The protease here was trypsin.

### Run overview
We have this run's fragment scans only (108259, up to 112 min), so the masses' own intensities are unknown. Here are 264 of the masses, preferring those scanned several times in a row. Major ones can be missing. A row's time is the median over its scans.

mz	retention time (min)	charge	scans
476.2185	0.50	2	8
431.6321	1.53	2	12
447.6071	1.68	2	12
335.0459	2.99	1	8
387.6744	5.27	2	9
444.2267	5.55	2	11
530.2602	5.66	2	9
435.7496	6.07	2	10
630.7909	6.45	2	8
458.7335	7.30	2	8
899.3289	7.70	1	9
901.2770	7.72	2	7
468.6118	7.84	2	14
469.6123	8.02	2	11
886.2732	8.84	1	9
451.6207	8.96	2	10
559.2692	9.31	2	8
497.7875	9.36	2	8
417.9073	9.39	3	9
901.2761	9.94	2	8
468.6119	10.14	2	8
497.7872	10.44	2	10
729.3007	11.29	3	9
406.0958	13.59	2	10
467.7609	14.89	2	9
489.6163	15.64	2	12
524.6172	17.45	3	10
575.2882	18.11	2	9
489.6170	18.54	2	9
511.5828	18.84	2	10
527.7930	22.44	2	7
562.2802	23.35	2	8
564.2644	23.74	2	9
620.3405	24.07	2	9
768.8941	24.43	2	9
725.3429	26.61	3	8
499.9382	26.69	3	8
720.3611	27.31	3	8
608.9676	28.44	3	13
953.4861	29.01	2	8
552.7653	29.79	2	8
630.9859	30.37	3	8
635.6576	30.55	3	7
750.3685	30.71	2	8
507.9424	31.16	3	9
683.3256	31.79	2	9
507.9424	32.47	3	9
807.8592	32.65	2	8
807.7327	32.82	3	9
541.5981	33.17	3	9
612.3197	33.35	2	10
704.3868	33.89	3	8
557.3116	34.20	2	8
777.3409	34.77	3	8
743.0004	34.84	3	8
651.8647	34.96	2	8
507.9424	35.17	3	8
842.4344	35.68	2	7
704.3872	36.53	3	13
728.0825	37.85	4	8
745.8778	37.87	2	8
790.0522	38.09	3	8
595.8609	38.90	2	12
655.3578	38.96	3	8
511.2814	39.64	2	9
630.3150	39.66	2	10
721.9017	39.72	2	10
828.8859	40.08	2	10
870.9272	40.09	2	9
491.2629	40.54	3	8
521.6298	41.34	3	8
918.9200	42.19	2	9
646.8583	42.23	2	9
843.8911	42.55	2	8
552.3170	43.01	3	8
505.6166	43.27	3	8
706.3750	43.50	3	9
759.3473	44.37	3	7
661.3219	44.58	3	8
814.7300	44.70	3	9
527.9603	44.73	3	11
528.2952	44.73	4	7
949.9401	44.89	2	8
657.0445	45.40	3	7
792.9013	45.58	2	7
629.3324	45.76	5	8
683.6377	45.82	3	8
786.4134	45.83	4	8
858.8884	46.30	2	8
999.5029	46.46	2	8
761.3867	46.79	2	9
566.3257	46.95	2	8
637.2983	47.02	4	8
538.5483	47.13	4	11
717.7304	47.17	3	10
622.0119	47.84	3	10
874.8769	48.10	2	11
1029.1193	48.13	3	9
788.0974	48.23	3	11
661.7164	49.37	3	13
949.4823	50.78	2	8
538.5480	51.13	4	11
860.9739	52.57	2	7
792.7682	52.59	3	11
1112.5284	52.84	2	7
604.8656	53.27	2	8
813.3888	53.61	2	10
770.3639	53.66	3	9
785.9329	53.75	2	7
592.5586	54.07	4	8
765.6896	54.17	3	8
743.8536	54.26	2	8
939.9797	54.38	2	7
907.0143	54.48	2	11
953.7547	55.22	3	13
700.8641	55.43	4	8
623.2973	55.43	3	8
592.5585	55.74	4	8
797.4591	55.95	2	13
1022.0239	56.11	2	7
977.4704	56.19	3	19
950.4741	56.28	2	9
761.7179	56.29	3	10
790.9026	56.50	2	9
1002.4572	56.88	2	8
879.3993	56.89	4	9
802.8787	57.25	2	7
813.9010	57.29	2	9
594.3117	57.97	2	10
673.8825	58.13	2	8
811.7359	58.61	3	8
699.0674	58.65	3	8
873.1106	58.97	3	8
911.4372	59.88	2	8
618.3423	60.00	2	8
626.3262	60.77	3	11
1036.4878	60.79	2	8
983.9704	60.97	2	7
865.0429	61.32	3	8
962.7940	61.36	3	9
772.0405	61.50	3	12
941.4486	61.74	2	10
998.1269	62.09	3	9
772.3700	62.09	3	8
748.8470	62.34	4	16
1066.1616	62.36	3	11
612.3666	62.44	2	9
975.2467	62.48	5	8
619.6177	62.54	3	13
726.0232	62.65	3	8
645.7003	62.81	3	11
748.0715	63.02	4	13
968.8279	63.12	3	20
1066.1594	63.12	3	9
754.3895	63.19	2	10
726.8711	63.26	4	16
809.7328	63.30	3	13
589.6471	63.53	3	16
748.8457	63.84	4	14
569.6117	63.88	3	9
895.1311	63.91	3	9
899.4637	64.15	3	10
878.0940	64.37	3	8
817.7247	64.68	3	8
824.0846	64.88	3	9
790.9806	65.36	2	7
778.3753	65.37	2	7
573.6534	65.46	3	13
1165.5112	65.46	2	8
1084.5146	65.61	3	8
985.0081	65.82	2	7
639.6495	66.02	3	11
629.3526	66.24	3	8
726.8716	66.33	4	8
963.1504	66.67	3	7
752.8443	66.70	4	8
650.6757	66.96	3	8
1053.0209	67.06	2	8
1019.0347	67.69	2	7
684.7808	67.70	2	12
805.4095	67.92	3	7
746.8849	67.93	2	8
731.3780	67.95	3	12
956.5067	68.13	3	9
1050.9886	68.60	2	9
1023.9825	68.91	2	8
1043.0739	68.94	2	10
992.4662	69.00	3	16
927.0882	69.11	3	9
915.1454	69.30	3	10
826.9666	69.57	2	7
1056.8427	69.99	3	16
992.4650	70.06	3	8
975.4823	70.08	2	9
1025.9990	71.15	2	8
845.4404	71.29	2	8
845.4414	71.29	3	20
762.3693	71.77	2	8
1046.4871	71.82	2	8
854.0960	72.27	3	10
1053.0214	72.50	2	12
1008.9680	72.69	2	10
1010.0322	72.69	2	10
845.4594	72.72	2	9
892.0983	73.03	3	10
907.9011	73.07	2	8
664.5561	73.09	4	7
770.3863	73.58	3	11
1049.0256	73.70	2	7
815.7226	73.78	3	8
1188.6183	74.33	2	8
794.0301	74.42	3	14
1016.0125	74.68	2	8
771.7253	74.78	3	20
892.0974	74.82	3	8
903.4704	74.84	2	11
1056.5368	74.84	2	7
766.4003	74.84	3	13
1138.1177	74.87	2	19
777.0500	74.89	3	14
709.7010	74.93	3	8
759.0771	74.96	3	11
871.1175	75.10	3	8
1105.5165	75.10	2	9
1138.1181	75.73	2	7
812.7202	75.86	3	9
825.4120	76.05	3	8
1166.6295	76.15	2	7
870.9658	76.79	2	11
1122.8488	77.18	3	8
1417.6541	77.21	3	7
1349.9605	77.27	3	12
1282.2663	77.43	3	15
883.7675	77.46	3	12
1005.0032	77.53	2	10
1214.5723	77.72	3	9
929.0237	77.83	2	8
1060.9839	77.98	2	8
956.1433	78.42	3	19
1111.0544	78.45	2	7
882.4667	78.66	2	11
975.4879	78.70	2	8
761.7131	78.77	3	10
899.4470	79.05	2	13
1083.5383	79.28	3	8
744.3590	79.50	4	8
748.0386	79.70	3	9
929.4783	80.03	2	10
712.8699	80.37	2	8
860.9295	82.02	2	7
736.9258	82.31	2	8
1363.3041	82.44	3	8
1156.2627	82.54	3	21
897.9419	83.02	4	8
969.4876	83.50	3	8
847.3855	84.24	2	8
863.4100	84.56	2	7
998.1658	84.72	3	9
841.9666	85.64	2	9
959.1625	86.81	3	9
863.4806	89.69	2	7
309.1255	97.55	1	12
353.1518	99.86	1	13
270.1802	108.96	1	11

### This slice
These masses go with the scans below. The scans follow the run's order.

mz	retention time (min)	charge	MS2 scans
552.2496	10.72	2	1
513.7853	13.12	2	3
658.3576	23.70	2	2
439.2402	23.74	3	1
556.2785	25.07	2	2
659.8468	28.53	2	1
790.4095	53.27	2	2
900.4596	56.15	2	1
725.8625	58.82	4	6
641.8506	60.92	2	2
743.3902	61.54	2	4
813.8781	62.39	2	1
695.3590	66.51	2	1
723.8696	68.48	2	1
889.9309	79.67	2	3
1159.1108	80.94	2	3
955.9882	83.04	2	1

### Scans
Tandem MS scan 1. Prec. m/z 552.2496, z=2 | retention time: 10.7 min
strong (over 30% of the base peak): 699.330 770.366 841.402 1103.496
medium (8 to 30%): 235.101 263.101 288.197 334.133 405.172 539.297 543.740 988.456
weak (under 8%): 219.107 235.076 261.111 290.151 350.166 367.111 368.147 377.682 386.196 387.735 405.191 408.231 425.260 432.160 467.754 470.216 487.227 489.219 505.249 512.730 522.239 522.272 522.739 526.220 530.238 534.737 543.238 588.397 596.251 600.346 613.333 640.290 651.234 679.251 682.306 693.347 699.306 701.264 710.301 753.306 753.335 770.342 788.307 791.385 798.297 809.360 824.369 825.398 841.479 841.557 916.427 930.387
Assignment: DFAAC(cam)NHLR [99%]
Peak assignments: 235.101 -> a(2) | 263.101 -> b(2) | 288.197 -> y(2) | 334.133 -> b(3) | 350.166 -> y(5)^2+ | 405.172 -> b(4) | 408.231 -> y(3)-NH3 | 425.260 -> y(3) | 522.272 -> y(4)-NH3 | 539.297 -> y(4) | 543.238 -> prec-H2O^2+ | 543.740 -> prec-NH3^2+ | 679.251 -> b(6) | 682.306 -> y(5)-NH3 | 699.330 -> y(5) | 753.335 -> y(6)-NH3 | 770.366 -> y(6) | 798.297 -> b(7)-H2O | 824.369 -> y(7)-NH3 | 841.402 -> y(7) | 988.456 -> y(8) | 1103.496 -> prec

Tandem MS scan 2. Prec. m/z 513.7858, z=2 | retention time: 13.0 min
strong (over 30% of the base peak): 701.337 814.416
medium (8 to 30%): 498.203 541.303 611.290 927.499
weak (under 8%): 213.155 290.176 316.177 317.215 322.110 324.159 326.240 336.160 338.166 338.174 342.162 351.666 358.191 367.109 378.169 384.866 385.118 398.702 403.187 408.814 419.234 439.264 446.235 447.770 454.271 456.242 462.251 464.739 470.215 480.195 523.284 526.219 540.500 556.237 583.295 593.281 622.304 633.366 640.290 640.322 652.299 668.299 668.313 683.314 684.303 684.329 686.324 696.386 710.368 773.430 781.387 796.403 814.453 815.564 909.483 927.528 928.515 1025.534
Assignment: VILC(cam)SHLGK [99%]
Peak assignments: 213.155 -> b(2) | 317.215 -> y(3) | 326.240 -> b(3) | 342.162 -> y(6)-H2O^2+ | 398.702 -> y(7)-H2O^2+ | 454.271 -> y(4) | 541.303 -> y(5) | 683.314 -> y(6)-H2O | 684.303 -> y(6)-NH3 | 701.337 -> y(6) | 796.403 -> y(7)-H2O | 814.416 -> y(7) | 909.483 -> y(8)-H2O | 927.499 -> y(8)

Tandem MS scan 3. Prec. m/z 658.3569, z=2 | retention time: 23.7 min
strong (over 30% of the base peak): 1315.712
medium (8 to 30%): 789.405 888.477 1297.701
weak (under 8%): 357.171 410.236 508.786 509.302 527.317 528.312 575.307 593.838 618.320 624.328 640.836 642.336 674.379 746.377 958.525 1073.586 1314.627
Assignment: ELGKVDVETAVR [99%]
Peak assignments: 410.236 -> b(4)-H2O | 508.786 -> y(9)^2+ | 509.302 -> b(5)-H2O | 527.317 -> b(5) | 575.307 -> y(5) | 593.838 -> y(11)^2+ | 624.328 -> b(6)-H2O | 642.336 -> b(6) | 674.379 -> y(6) | 789.405 -> y(7) | 888.477 -> y(8) | 1073.586 -> y(10) | 1315.712 -> prec

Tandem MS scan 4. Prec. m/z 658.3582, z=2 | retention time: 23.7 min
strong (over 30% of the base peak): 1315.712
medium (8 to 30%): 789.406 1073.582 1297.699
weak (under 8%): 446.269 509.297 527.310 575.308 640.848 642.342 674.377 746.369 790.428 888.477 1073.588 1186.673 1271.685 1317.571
Same precursor as scan 3 and at about the same time. Shared peaks include that scan's b(5), b(6), y(5), y(6), y(7), y(8) and y(10).
Assignment: ELGKVDVETAVR [99%]
Peak assignments: 446.269 -> y(4) | 527.310 -> b(5) | 575.308 -> y(5) | 642.342 -> b(6) | 674.377 -> y(6) | 789.406 -> y(7) | 888.477 -> y(8) | 1073.588 -> y(10) | 1186.673 -> y(11) | 1315.712 -> prec

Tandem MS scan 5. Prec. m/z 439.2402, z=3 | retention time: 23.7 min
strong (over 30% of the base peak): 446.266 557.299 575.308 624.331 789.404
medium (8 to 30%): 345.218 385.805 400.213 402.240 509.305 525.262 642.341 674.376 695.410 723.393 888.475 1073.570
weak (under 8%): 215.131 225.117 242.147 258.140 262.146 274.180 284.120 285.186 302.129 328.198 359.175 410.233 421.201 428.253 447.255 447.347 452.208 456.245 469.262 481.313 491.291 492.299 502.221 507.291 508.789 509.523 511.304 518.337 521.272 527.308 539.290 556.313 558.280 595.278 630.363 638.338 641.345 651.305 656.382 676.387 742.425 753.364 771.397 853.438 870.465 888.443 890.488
The same neutral mass as scan 3, in a different charge state and at about the same time. Shared peaks include that scan's b(5), b(6), y(5), y(6), y(7), y(8), y(9)^2+ and y(10).
Assignment: ELGKVDVETAVR [99%]
Peak assignments: 225.117 -> b(2)-H2O | 328.198 -> y(3)-NH3 | 345.218 -> y(3) | 400.213 -> GKVD internal | 410.233 -> b(4)-H2O | 428.253 -> b(4) | 446.266 -> y(4) | 508.789 -> y(9)^2+ | 509.305 -> b(5)-H2O | 527.308 -> b(5) | 557.299 -> y(5)-H2O | 558.280 -> y(5)-NH3 | 575.308 -> y(5) | 624.331 -> b(6)-H2O | 642.341 -> b(6) | 656.382 -> y(6)-H2O | 674.376 -> y(6) | 723.393 -> b(7)-H2O | 771.397 -> y(7)-H2O | 789.404 -> y(7) | 853.438 -> b(8)-NH3 | 870.465 -> b(8) | 888.475 -> y(8) | 1073.570 -> y(10)

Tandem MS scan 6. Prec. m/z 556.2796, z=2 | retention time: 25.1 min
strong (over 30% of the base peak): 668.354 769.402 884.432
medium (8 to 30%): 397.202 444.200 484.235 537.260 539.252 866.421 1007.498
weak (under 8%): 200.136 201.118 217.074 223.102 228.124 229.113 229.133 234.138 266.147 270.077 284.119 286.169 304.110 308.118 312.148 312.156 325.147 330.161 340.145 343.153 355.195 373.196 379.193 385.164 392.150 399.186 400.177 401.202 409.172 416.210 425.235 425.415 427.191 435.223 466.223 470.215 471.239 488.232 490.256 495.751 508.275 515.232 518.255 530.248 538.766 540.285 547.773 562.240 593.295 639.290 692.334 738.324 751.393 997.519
Assignment: NLDTLASYSK [99%]
Peak assignments: 200.136 -> a(2) | 234.138 -> y(2) | 325.147 -> b(3)-H2O | 330.161 -> LDT internal | 343.153 -> b(3) | 379.193 -> y(3)-H2O | 397.202 -> y(3) | 401.202 -> DTLA internal | 416.210 -> a(4) | 444.200 -> b(4) | 466.223 -> y(4)-H2O | 484.235 -> y(4) | 490.256 -> y(9)-H2O^2+ | 537.260 -> y(5)-H2O | 547.773 -> prec-NH3^2+ | 668.354 -> y(6) | 751.393 -> y(7)-H2O | 769.402 -> y(7) | 866.421 -> y(8)-H2O | 884.432 -> y(8) | 997.519 -> y(9)

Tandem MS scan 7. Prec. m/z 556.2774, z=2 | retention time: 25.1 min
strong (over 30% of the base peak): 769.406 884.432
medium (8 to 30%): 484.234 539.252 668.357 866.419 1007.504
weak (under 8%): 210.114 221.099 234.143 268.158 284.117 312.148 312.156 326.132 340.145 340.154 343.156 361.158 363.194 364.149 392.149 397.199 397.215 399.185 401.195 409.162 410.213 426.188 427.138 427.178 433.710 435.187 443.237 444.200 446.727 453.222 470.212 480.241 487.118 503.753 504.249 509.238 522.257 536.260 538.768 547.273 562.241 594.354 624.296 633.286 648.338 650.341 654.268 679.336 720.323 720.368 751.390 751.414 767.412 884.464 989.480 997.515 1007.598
The same precursor as scan 6 and at about the same time. Recurring here: that scan's b(4), y(2), y(3), y(4), y(6), y(7), y(8) and y(9).
Assignment: NLDTLASYSK [99%]
Peak assignments: 234.143 -> y(2) | 326.132 -> b(3)-NH3 | 343.156 -> b(3) | 397.199 -> y(3) | 426.188 -> b(4)-H2O | 427.178 -> b(4)-NH3 | 433.710 -> y(8)-H2O^2+ | 444.200 -> b(4) | 484.234 -> y(4) | 547.273 -> prec-H2O^2+ | 650.341 -> y(6)-H2O | 668.357 -> y(6) | 751.390 -> y(7)-H2O | 769.406 -> y(7) | 866.419 -> y(8)-H2O | 884.432 -> y(8) | 997.515 -> y(9)

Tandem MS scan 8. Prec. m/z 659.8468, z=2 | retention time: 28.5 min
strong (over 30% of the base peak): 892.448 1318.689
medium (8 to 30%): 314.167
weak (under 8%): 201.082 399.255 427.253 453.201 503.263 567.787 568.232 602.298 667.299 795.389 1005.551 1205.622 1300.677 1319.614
Assignment: LAEIPKVDYDR [99%]
Peak assignments: 314.167 -> b(3) | 399.255 -> a(4) | 427.253 -> b(4) | 453.201 -> y(3) | 503.263 -> y(8)^2+ | 567.787 -> y(9)^2+ | 568.232 -> y(4) | 667.299 -> y(5) | 795.389 -> y(6) | 892.448 -> y(7) | 1005.551 -> y(8) | 1205.622 -> y(10) | 1318.689 -> prec

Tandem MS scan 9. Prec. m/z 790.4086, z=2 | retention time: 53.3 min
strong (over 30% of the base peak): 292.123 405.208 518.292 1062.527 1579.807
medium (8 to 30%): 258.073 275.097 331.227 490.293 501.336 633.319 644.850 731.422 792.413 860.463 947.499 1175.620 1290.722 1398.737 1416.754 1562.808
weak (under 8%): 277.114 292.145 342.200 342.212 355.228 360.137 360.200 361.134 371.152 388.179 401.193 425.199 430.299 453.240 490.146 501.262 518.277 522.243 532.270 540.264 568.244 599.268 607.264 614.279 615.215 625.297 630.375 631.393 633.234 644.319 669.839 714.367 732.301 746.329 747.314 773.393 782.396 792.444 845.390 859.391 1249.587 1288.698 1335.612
Assignment: no reliable match

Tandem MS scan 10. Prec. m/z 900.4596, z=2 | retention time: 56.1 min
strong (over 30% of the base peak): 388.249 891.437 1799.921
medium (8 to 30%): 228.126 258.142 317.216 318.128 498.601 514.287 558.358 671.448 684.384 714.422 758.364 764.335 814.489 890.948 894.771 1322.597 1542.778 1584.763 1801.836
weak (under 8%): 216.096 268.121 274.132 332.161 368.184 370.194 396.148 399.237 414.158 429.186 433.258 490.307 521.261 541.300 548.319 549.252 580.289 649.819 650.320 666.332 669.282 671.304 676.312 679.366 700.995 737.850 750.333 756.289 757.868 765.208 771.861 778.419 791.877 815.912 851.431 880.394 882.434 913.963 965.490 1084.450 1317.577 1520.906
Assignment: (cam)-ISQYTDNSYIGIAGLK [40%]
Peak assignments: 258.142 -> b(2) | 317.216 -> y(3) | 368.184 -> b(3)-H2O | 388.249 -> y(4) | 558.358 -> y(6) | 650.320 -> b(5) | 671.448 -> y(7) | 891.437 -> prec-H2O^2+ | 1542.778 -> y(14)

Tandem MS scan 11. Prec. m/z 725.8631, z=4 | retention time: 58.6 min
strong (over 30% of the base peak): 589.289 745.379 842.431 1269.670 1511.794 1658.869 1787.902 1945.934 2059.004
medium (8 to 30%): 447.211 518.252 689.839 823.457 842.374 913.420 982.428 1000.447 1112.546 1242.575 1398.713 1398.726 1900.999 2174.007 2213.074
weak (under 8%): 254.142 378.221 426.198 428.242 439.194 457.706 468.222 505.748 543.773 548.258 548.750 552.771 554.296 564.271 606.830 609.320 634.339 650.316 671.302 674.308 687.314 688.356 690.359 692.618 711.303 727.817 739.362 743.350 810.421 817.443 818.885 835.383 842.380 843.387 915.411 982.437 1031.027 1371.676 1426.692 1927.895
Assignment: MTHISTGGGASLEFLEGKELPGVAAANDK [99%]
Peak assignments: 447.211 -> y(4) | 518.252 -> y(5) | 548.258 -> b(12)-H2O^2+ | 589.289 -> y(6) | 606.830 -> y(12)^2+ | 634.339 -> y(18)^3+ | 671.302 -> b(6) | 688.356 -> y(7) | 745.379 -> y(8) | 842.380 -> b(9) | 842.431 -> y(9) | 913.420 -> b(10) | 982.437 -> b(11)-H2O | 1000.447 -> b(11) | 1242.575 -> b(13) | 1269.670 -> y(13) | 1398.726 -> y(14) | 1511.794 -> y(15) | 1658.869 -> y(16) | 1787.902 -> y(17) | 1900.999 -> y(18) | 1927.895 -> b(19)-H2O | 1945.934 -> b(19) | 2059.004 -> b(20) | 2213.074 -> b(22)

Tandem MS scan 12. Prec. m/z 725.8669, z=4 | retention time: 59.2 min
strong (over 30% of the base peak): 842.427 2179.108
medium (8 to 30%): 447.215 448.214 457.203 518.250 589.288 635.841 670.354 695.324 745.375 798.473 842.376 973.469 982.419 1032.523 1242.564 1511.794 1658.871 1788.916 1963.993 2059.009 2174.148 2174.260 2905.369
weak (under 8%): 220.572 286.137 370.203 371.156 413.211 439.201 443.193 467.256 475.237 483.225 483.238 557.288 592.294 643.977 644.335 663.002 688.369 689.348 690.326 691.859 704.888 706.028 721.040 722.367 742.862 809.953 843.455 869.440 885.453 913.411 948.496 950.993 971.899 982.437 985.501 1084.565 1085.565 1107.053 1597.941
Same precursor as scan 11. The peaks in common include scan 11's y(4), y(5), y(6), y(7), y(8), y(9), y(15) and y(16).
Assignment: MTHISTGGGASLEFLEGKELPGVAAANDK [99%]
Peak assignments: 413.211 -> y(9)-NH3^2+ | 447.215 -> y(4) | 448.214 -> b(10)-H2O^2+ | 457.203 -> b(10)^2+ | 467.256 -> PGVAAA internal | 483.238 -> b(4) | 518.250 -> y(5) | 589.288 -> y(6) | 670.354 -> y(7)-H2O | 688.369 -> y(7) | 695.324 -> b(14)^2+ | 706.028 -> y(21)^3+ | 742.862 -> b(15)-H2O^2+ | 745.375 -> y(8) | 842.376 -> b(9) | 842.427 -> y(9) | 885.453 -> y(17)-H2O^2+ | 913.411 -> b(10) | 950.993 -> y(18)^2+ | 973.469 -> b(19)^2+ | 982.437 -> b(11)-H2O | 985.501 -> y(19)-H2O^2+ | 1084.565 -> y(11) | 1085.565 -> y(11) isotope | 1107.053 -> b(22)^2+ | 1242.564 -> b(13) | 1511.794 -> y(15) | 1658.871 -> y(16) | 2059.009 -> b(20)

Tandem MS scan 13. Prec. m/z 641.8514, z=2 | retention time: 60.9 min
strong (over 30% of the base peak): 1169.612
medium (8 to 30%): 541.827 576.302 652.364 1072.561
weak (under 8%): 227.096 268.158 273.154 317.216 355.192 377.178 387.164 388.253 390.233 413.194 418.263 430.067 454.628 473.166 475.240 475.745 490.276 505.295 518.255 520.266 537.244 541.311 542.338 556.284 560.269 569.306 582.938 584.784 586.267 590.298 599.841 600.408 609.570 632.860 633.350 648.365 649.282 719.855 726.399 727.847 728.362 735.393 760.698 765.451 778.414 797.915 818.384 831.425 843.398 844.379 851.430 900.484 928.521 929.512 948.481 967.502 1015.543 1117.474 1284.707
Assignment: LPGSYLFSTIGK [99%]
Peak assignments: 317.216 -> y(3) | 355.192 -> b(4) | 418.263 -> y(4) | 505.295 -> y(5) | 518.255 -> b(5) | 576.302 -> y(11)-H2O^2+ | 632.860 -> prec-H2O^2+ | 633.350 -> prec-NH3^2+ | 652.364 -> y(6) | 765.451 -> y(7) | 778.414 -> b(7) | 928.521 -> y(8) | 948.481 -> b(9)-H2O | 1015.543 -> y(9) | 1072.561 -> y(10) | 1169.612 -> y(11)

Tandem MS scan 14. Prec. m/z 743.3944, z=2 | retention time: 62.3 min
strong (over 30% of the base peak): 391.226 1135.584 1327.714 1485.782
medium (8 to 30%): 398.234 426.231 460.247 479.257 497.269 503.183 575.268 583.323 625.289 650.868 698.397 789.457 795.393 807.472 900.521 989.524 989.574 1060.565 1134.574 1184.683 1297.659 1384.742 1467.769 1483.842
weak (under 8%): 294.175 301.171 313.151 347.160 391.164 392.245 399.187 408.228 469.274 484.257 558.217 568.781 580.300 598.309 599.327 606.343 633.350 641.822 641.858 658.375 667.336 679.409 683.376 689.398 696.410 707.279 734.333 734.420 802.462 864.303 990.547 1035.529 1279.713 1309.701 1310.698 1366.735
Assignment: TGPGIATSLIDLGDR [99%]
Peak assignments: 313.151 -> b(4) | 347.160 -> y(3) | 408.228 -> b(5)-H2O | 426.231 -> b(5) | 460.247 -> y(4) | 469.274 -> a(6) | 479.257 -> b(6)-H2O | 497.269 -> b(6) | 575.268 -> y(5) | 580.300 -> b(7)-H2O | 598.309 -> b(7) | 667.336 -> b(8)-H2O | 989.524 -> y(9) | 1060.565 -> y(10) | 1309.701 -> y(13)-H2O | 1310.698 -> y(13)-NH3 | 1327.714 -> y(13) | 1366.735 -> y(14)-H2O | 1384.742 -> y(14) | 1485.782 -> prec

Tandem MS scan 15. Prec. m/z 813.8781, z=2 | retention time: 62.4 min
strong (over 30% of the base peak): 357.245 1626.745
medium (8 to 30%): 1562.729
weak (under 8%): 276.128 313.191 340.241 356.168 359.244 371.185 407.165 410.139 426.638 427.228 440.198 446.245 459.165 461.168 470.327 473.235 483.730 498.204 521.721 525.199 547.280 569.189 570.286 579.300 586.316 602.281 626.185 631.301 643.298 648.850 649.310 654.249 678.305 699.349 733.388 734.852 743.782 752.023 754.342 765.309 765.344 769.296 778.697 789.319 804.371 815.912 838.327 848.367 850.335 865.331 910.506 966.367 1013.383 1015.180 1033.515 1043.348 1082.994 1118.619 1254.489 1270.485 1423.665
Assignment: FPDILFESC(cam)ASGGAR [55%]
Peak assignments: 473.235 -> b(4) | 586.316 -> b(5) | 678.305 -> y(7) | 733.388 -> b(6) | 765.344 -> y(8) | 1626.745 -> prec

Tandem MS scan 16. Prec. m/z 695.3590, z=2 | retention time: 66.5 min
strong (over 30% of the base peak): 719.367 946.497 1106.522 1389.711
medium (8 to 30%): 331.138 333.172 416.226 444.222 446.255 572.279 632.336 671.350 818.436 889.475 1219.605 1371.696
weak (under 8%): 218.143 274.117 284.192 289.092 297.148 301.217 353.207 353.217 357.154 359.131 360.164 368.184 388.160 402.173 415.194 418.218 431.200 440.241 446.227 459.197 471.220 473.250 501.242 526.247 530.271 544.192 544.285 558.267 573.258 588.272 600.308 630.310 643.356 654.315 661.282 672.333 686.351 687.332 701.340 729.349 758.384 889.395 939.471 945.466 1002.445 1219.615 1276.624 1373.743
Assignment: LGLC(cam)GAVSWLDAK [99%]
Peak assignments: 274.117 -> SW internal | 284.192 -> b(3) | 289.092 -> C(cam)GA internal | 333.172 -> y(3) | 388.160 -> GLC(cam)G internal | 415.194 -> WLD internal | 444.222 -> b(4) | 446.255 -> y(4) | 473.250 -> a(5) | 501.242 -> b(5) | 544.285 -> a(6) | 572.279 -> b(6) | 630.310 -> y(12)-NH3^2+ | 632.336 -> y(5) | 643.356 -> a(7) | 671.350 -> b(7) | 686.351 -> prec-H2O^2+ | 719.367 -> y(6) | 758.384 -> b(8) | 818.436 -> y(7) | 889.475 -> y(8) | 946.497 -> y(9) | 1106.522 -> y(10) | 1219.615 -> y(11) | 1276.624 -> y(12) | 1389.711 -> prec

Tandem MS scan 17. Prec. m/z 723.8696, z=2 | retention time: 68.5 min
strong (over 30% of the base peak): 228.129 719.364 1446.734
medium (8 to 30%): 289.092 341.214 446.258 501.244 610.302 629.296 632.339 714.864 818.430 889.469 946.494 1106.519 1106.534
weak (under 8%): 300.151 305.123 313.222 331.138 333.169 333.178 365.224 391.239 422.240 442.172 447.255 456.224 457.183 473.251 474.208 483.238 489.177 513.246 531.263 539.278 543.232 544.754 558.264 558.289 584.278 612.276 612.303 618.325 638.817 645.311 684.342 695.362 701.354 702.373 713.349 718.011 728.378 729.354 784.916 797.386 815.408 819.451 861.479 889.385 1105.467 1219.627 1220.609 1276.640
Against scan 16, the neutral mass is about 57.02 Da heavier. Recurring here: that scan's y(5), y(6), y(7), y(8), y(9), y(10), y(11) and y(12). Moved by the same mass: scan 16's b(3) to 341.214, b(4) to 501.244, b(5) to 558.264, b(6) to 629.296, b(7) to 728.378.
Assignment: (cam)-LGLC(cam)GAVSWLDAK [85%]
Peak assignments: 228.129 -> b(2) | 289.092 -> C(cam)GA internal | 300.151 -> LDA internal | 313.222 -> a(3) | 333.178 -> y(3) | 341.214 -> b(3) | 446.258 -> y(4) | 473.251 -> a(4) | 483.238 -> b(4)-H2O | 501.244 -> b(4) | 544.754 -> y(10)-H2O^2+ | 558.264 -> b(5) | 610.302 -> y(11)^2+ | 629.296 -> b(6) | 632.339 -> y(5) | 638.817 -> y(12)^2+ | 701.354 -> y(6)-H2O | 714.864 -> prec-H2O^2+ | 719.364 -> y(6) | 728.378 -> b(7) | 797.386 -> b(8)-H2O | 815.408 -> b(8) | 818.430 -> y(7) | 889.469 -> y(8) | 946.494 -> y(9) | 1106.534 -> y(10) | 1219.627 -> y(11) | 1276.640 -> y(12) | 1446.734 -> prec

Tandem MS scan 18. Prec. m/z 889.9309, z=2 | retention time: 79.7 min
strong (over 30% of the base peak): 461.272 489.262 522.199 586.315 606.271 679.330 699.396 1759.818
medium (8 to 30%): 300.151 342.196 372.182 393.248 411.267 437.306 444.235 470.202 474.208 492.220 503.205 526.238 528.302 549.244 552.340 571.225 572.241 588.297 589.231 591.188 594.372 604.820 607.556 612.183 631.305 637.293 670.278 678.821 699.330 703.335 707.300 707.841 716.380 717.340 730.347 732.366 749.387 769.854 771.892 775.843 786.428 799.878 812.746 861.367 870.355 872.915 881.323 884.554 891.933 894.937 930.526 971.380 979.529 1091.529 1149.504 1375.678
Assignment: IIDFPLSNC(cam)INSGIDT [85%]
Peak assignments: 342.196 -> b(3) | 372.182 -> INSG internal | 474.208 -> y(5)-H2O | 489.262 -> b(4) | 492.220 -> y(5) | 572.241 -> PLSNC(cam) internal | 586.315 -> b(5) | 589.231 -> y(6)-NH3 | 606.271 -> y(6) | 699.396 -> b(6) | 786.428 -> b(7) | 861.367 -> y(8)-H2O

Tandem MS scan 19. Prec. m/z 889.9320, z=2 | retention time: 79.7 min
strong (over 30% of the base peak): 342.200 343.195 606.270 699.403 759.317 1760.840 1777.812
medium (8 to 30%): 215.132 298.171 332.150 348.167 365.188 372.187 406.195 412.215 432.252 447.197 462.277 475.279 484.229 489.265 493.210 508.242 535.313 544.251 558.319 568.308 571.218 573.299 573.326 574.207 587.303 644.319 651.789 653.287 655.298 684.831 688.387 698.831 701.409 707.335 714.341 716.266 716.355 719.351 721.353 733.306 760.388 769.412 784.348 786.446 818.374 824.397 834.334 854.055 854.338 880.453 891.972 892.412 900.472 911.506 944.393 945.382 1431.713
The same precursor as scan 18 and at about the same time. Shared peaks include that scan's b(3), b(4), b(6), b(7) and y(6).
Assignment: IIDFPLSNC(cam)INSGIDT [99%]
Peak assignments: 342.200 -> b(3) | 372.187 -> INSG internal | 412.215 -> PLSN internal | 489.265 -> b(4) | 568.308 -> b(5)-H2O | 606.270 -> y(6) | 699.403 -> b(6) | 719.351 -> y(7) | 786.446 -> b(7) | 900.472 -> b(8) | 1431.713 -> b(13)

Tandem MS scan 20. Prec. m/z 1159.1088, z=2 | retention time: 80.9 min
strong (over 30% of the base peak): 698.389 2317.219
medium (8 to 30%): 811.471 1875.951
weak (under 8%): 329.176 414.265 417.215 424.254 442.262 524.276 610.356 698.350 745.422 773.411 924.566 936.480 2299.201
Assignment: TGIGLPAYYNDEVIIPALQNR [90%]
Peak assignments: 329.176 -> b(4) | 414.265 -> a(5) | 417.215 -> y(3) | 424.254 -> b(5)-H2O | 442.262 -> b(5) | 524.276 -> PALQN internal | 610.356 -> b(7) | 698.389 -> y(6) | 745.422 -> a(8) | 773.411 -> b(8) | 811.471 -> y(7) | 924.566 -> y(8) | 936.480 -> b(9) | 1875.951 -> y(16)

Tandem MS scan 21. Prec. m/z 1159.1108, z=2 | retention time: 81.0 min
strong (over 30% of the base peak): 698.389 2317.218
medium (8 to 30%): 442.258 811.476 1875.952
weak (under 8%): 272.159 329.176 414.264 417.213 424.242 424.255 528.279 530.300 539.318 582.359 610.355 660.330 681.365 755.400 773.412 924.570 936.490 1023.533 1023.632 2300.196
Same precursor as scan 20 and at about the same time. The peaks in common include that scan's b(7), b(8), b(9), y(3), y(6), y(7), y(8) and y(16).
Assignment: TGIGLPAYYNDEVIIPALQNR [99%]
Peak assignments: 272.159 -> b(3) | 329.176 -> b(4) | 417.213 -> y(3) | 424.255 -> b(5)-H2O | 442.258 -> b(5) | 530.300 -> y(4) | 539.318 -> b(6) | 582.359 -> a(7) | 610.355 -> b(7) | 681.365 -> y(6)-NH3 | 698.389 -> y(6) | 755.400 -> b(8)-H2O | 773.412 -> b(8) | 811.476 -> y(7) | 924.570 -> y(8) | 936.490 -> b(9) | 1023.533 -> y(18)^2+ | 1023.632 -> y(9) | 1875.952 -> y(16) | 2317.218 -> prec

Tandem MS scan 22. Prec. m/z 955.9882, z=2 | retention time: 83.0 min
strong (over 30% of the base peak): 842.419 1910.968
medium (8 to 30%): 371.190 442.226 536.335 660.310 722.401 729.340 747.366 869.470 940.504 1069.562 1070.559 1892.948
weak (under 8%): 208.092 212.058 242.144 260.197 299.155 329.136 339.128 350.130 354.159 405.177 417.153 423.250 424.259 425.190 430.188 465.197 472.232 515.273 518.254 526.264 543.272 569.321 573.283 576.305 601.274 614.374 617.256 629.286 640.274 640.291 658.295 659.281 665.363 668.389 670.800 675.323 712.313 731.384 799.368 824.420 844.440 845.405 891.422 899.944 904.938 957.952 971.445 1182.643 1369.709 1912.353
Assignment: LQEATDALEAFGEIYLK [99%]
Peak assignments: 242.144 -> b(2) | 260.197 -> y(2) | 354.159 -> b(3)-NH3 | 371.190 -> b(3) | 405.177 -> EAFG internal | 423.250 -> y(3) | 430.188 -> QEAT internal | 442.226 -> b(4) | 526.264 -> y(9)-H2O^2+ | 536.335 -> y(4) | 543.272 -> b(5) | 640.291 -> b(6)-H2O | 658.295 -> b(6) | 712.313 -> b(7)-NH3 | 722.401 -> y(6) | 729.340 -> b(7) | 824.420 -> b(8)-H2O | 842.419 -> b(8) | 869.470 -> y(7) | 940.504 -> y(8) | 971.445 -> b(9) | 1069.562 -> y(9) | 1070.559 -> y(9) isotope | 1182.643 -> y(10) | 1910.968 -> prec

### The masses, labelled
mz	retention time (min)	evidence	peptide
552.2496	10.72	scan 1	DFAAC(cam)NHLR
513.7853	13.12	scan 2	VILC(cam)SHLGK
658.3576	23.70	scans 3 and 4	ELGKVDVETAVR
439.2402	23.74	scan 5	ELGKVDVETAVR
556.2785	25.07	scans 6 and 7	NLDTLASYSK
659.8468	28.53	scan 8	LAEIPKVDYDR
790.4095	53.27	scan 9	unlabelled
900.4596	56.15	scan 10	(cam)-ISQYTDNSYIGIAGLK (only a guess)
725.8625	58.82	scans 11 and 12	MTHISTGGGASLEFLEGKELPGVAAANDK
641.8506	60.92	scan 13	LPGSYLFSTIGK
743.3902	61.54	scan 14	TGPGIATSLIDLGDR
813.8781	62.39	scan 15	FPDILFESC(cam)ASGGAR (uncertain)
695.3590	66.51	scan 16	LGLC(cam)GAVSWLDAK
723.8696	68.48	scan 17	(cam)-LGLC(cam)GAVSWLDAK
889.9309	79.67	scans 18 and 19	IIDFPLSNC(cam)INSGIDT
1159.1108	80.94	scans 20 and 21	TGIGLPAYYNDEVIIPALQNR
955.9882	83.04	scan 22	LQEATDALEAFGEIYLK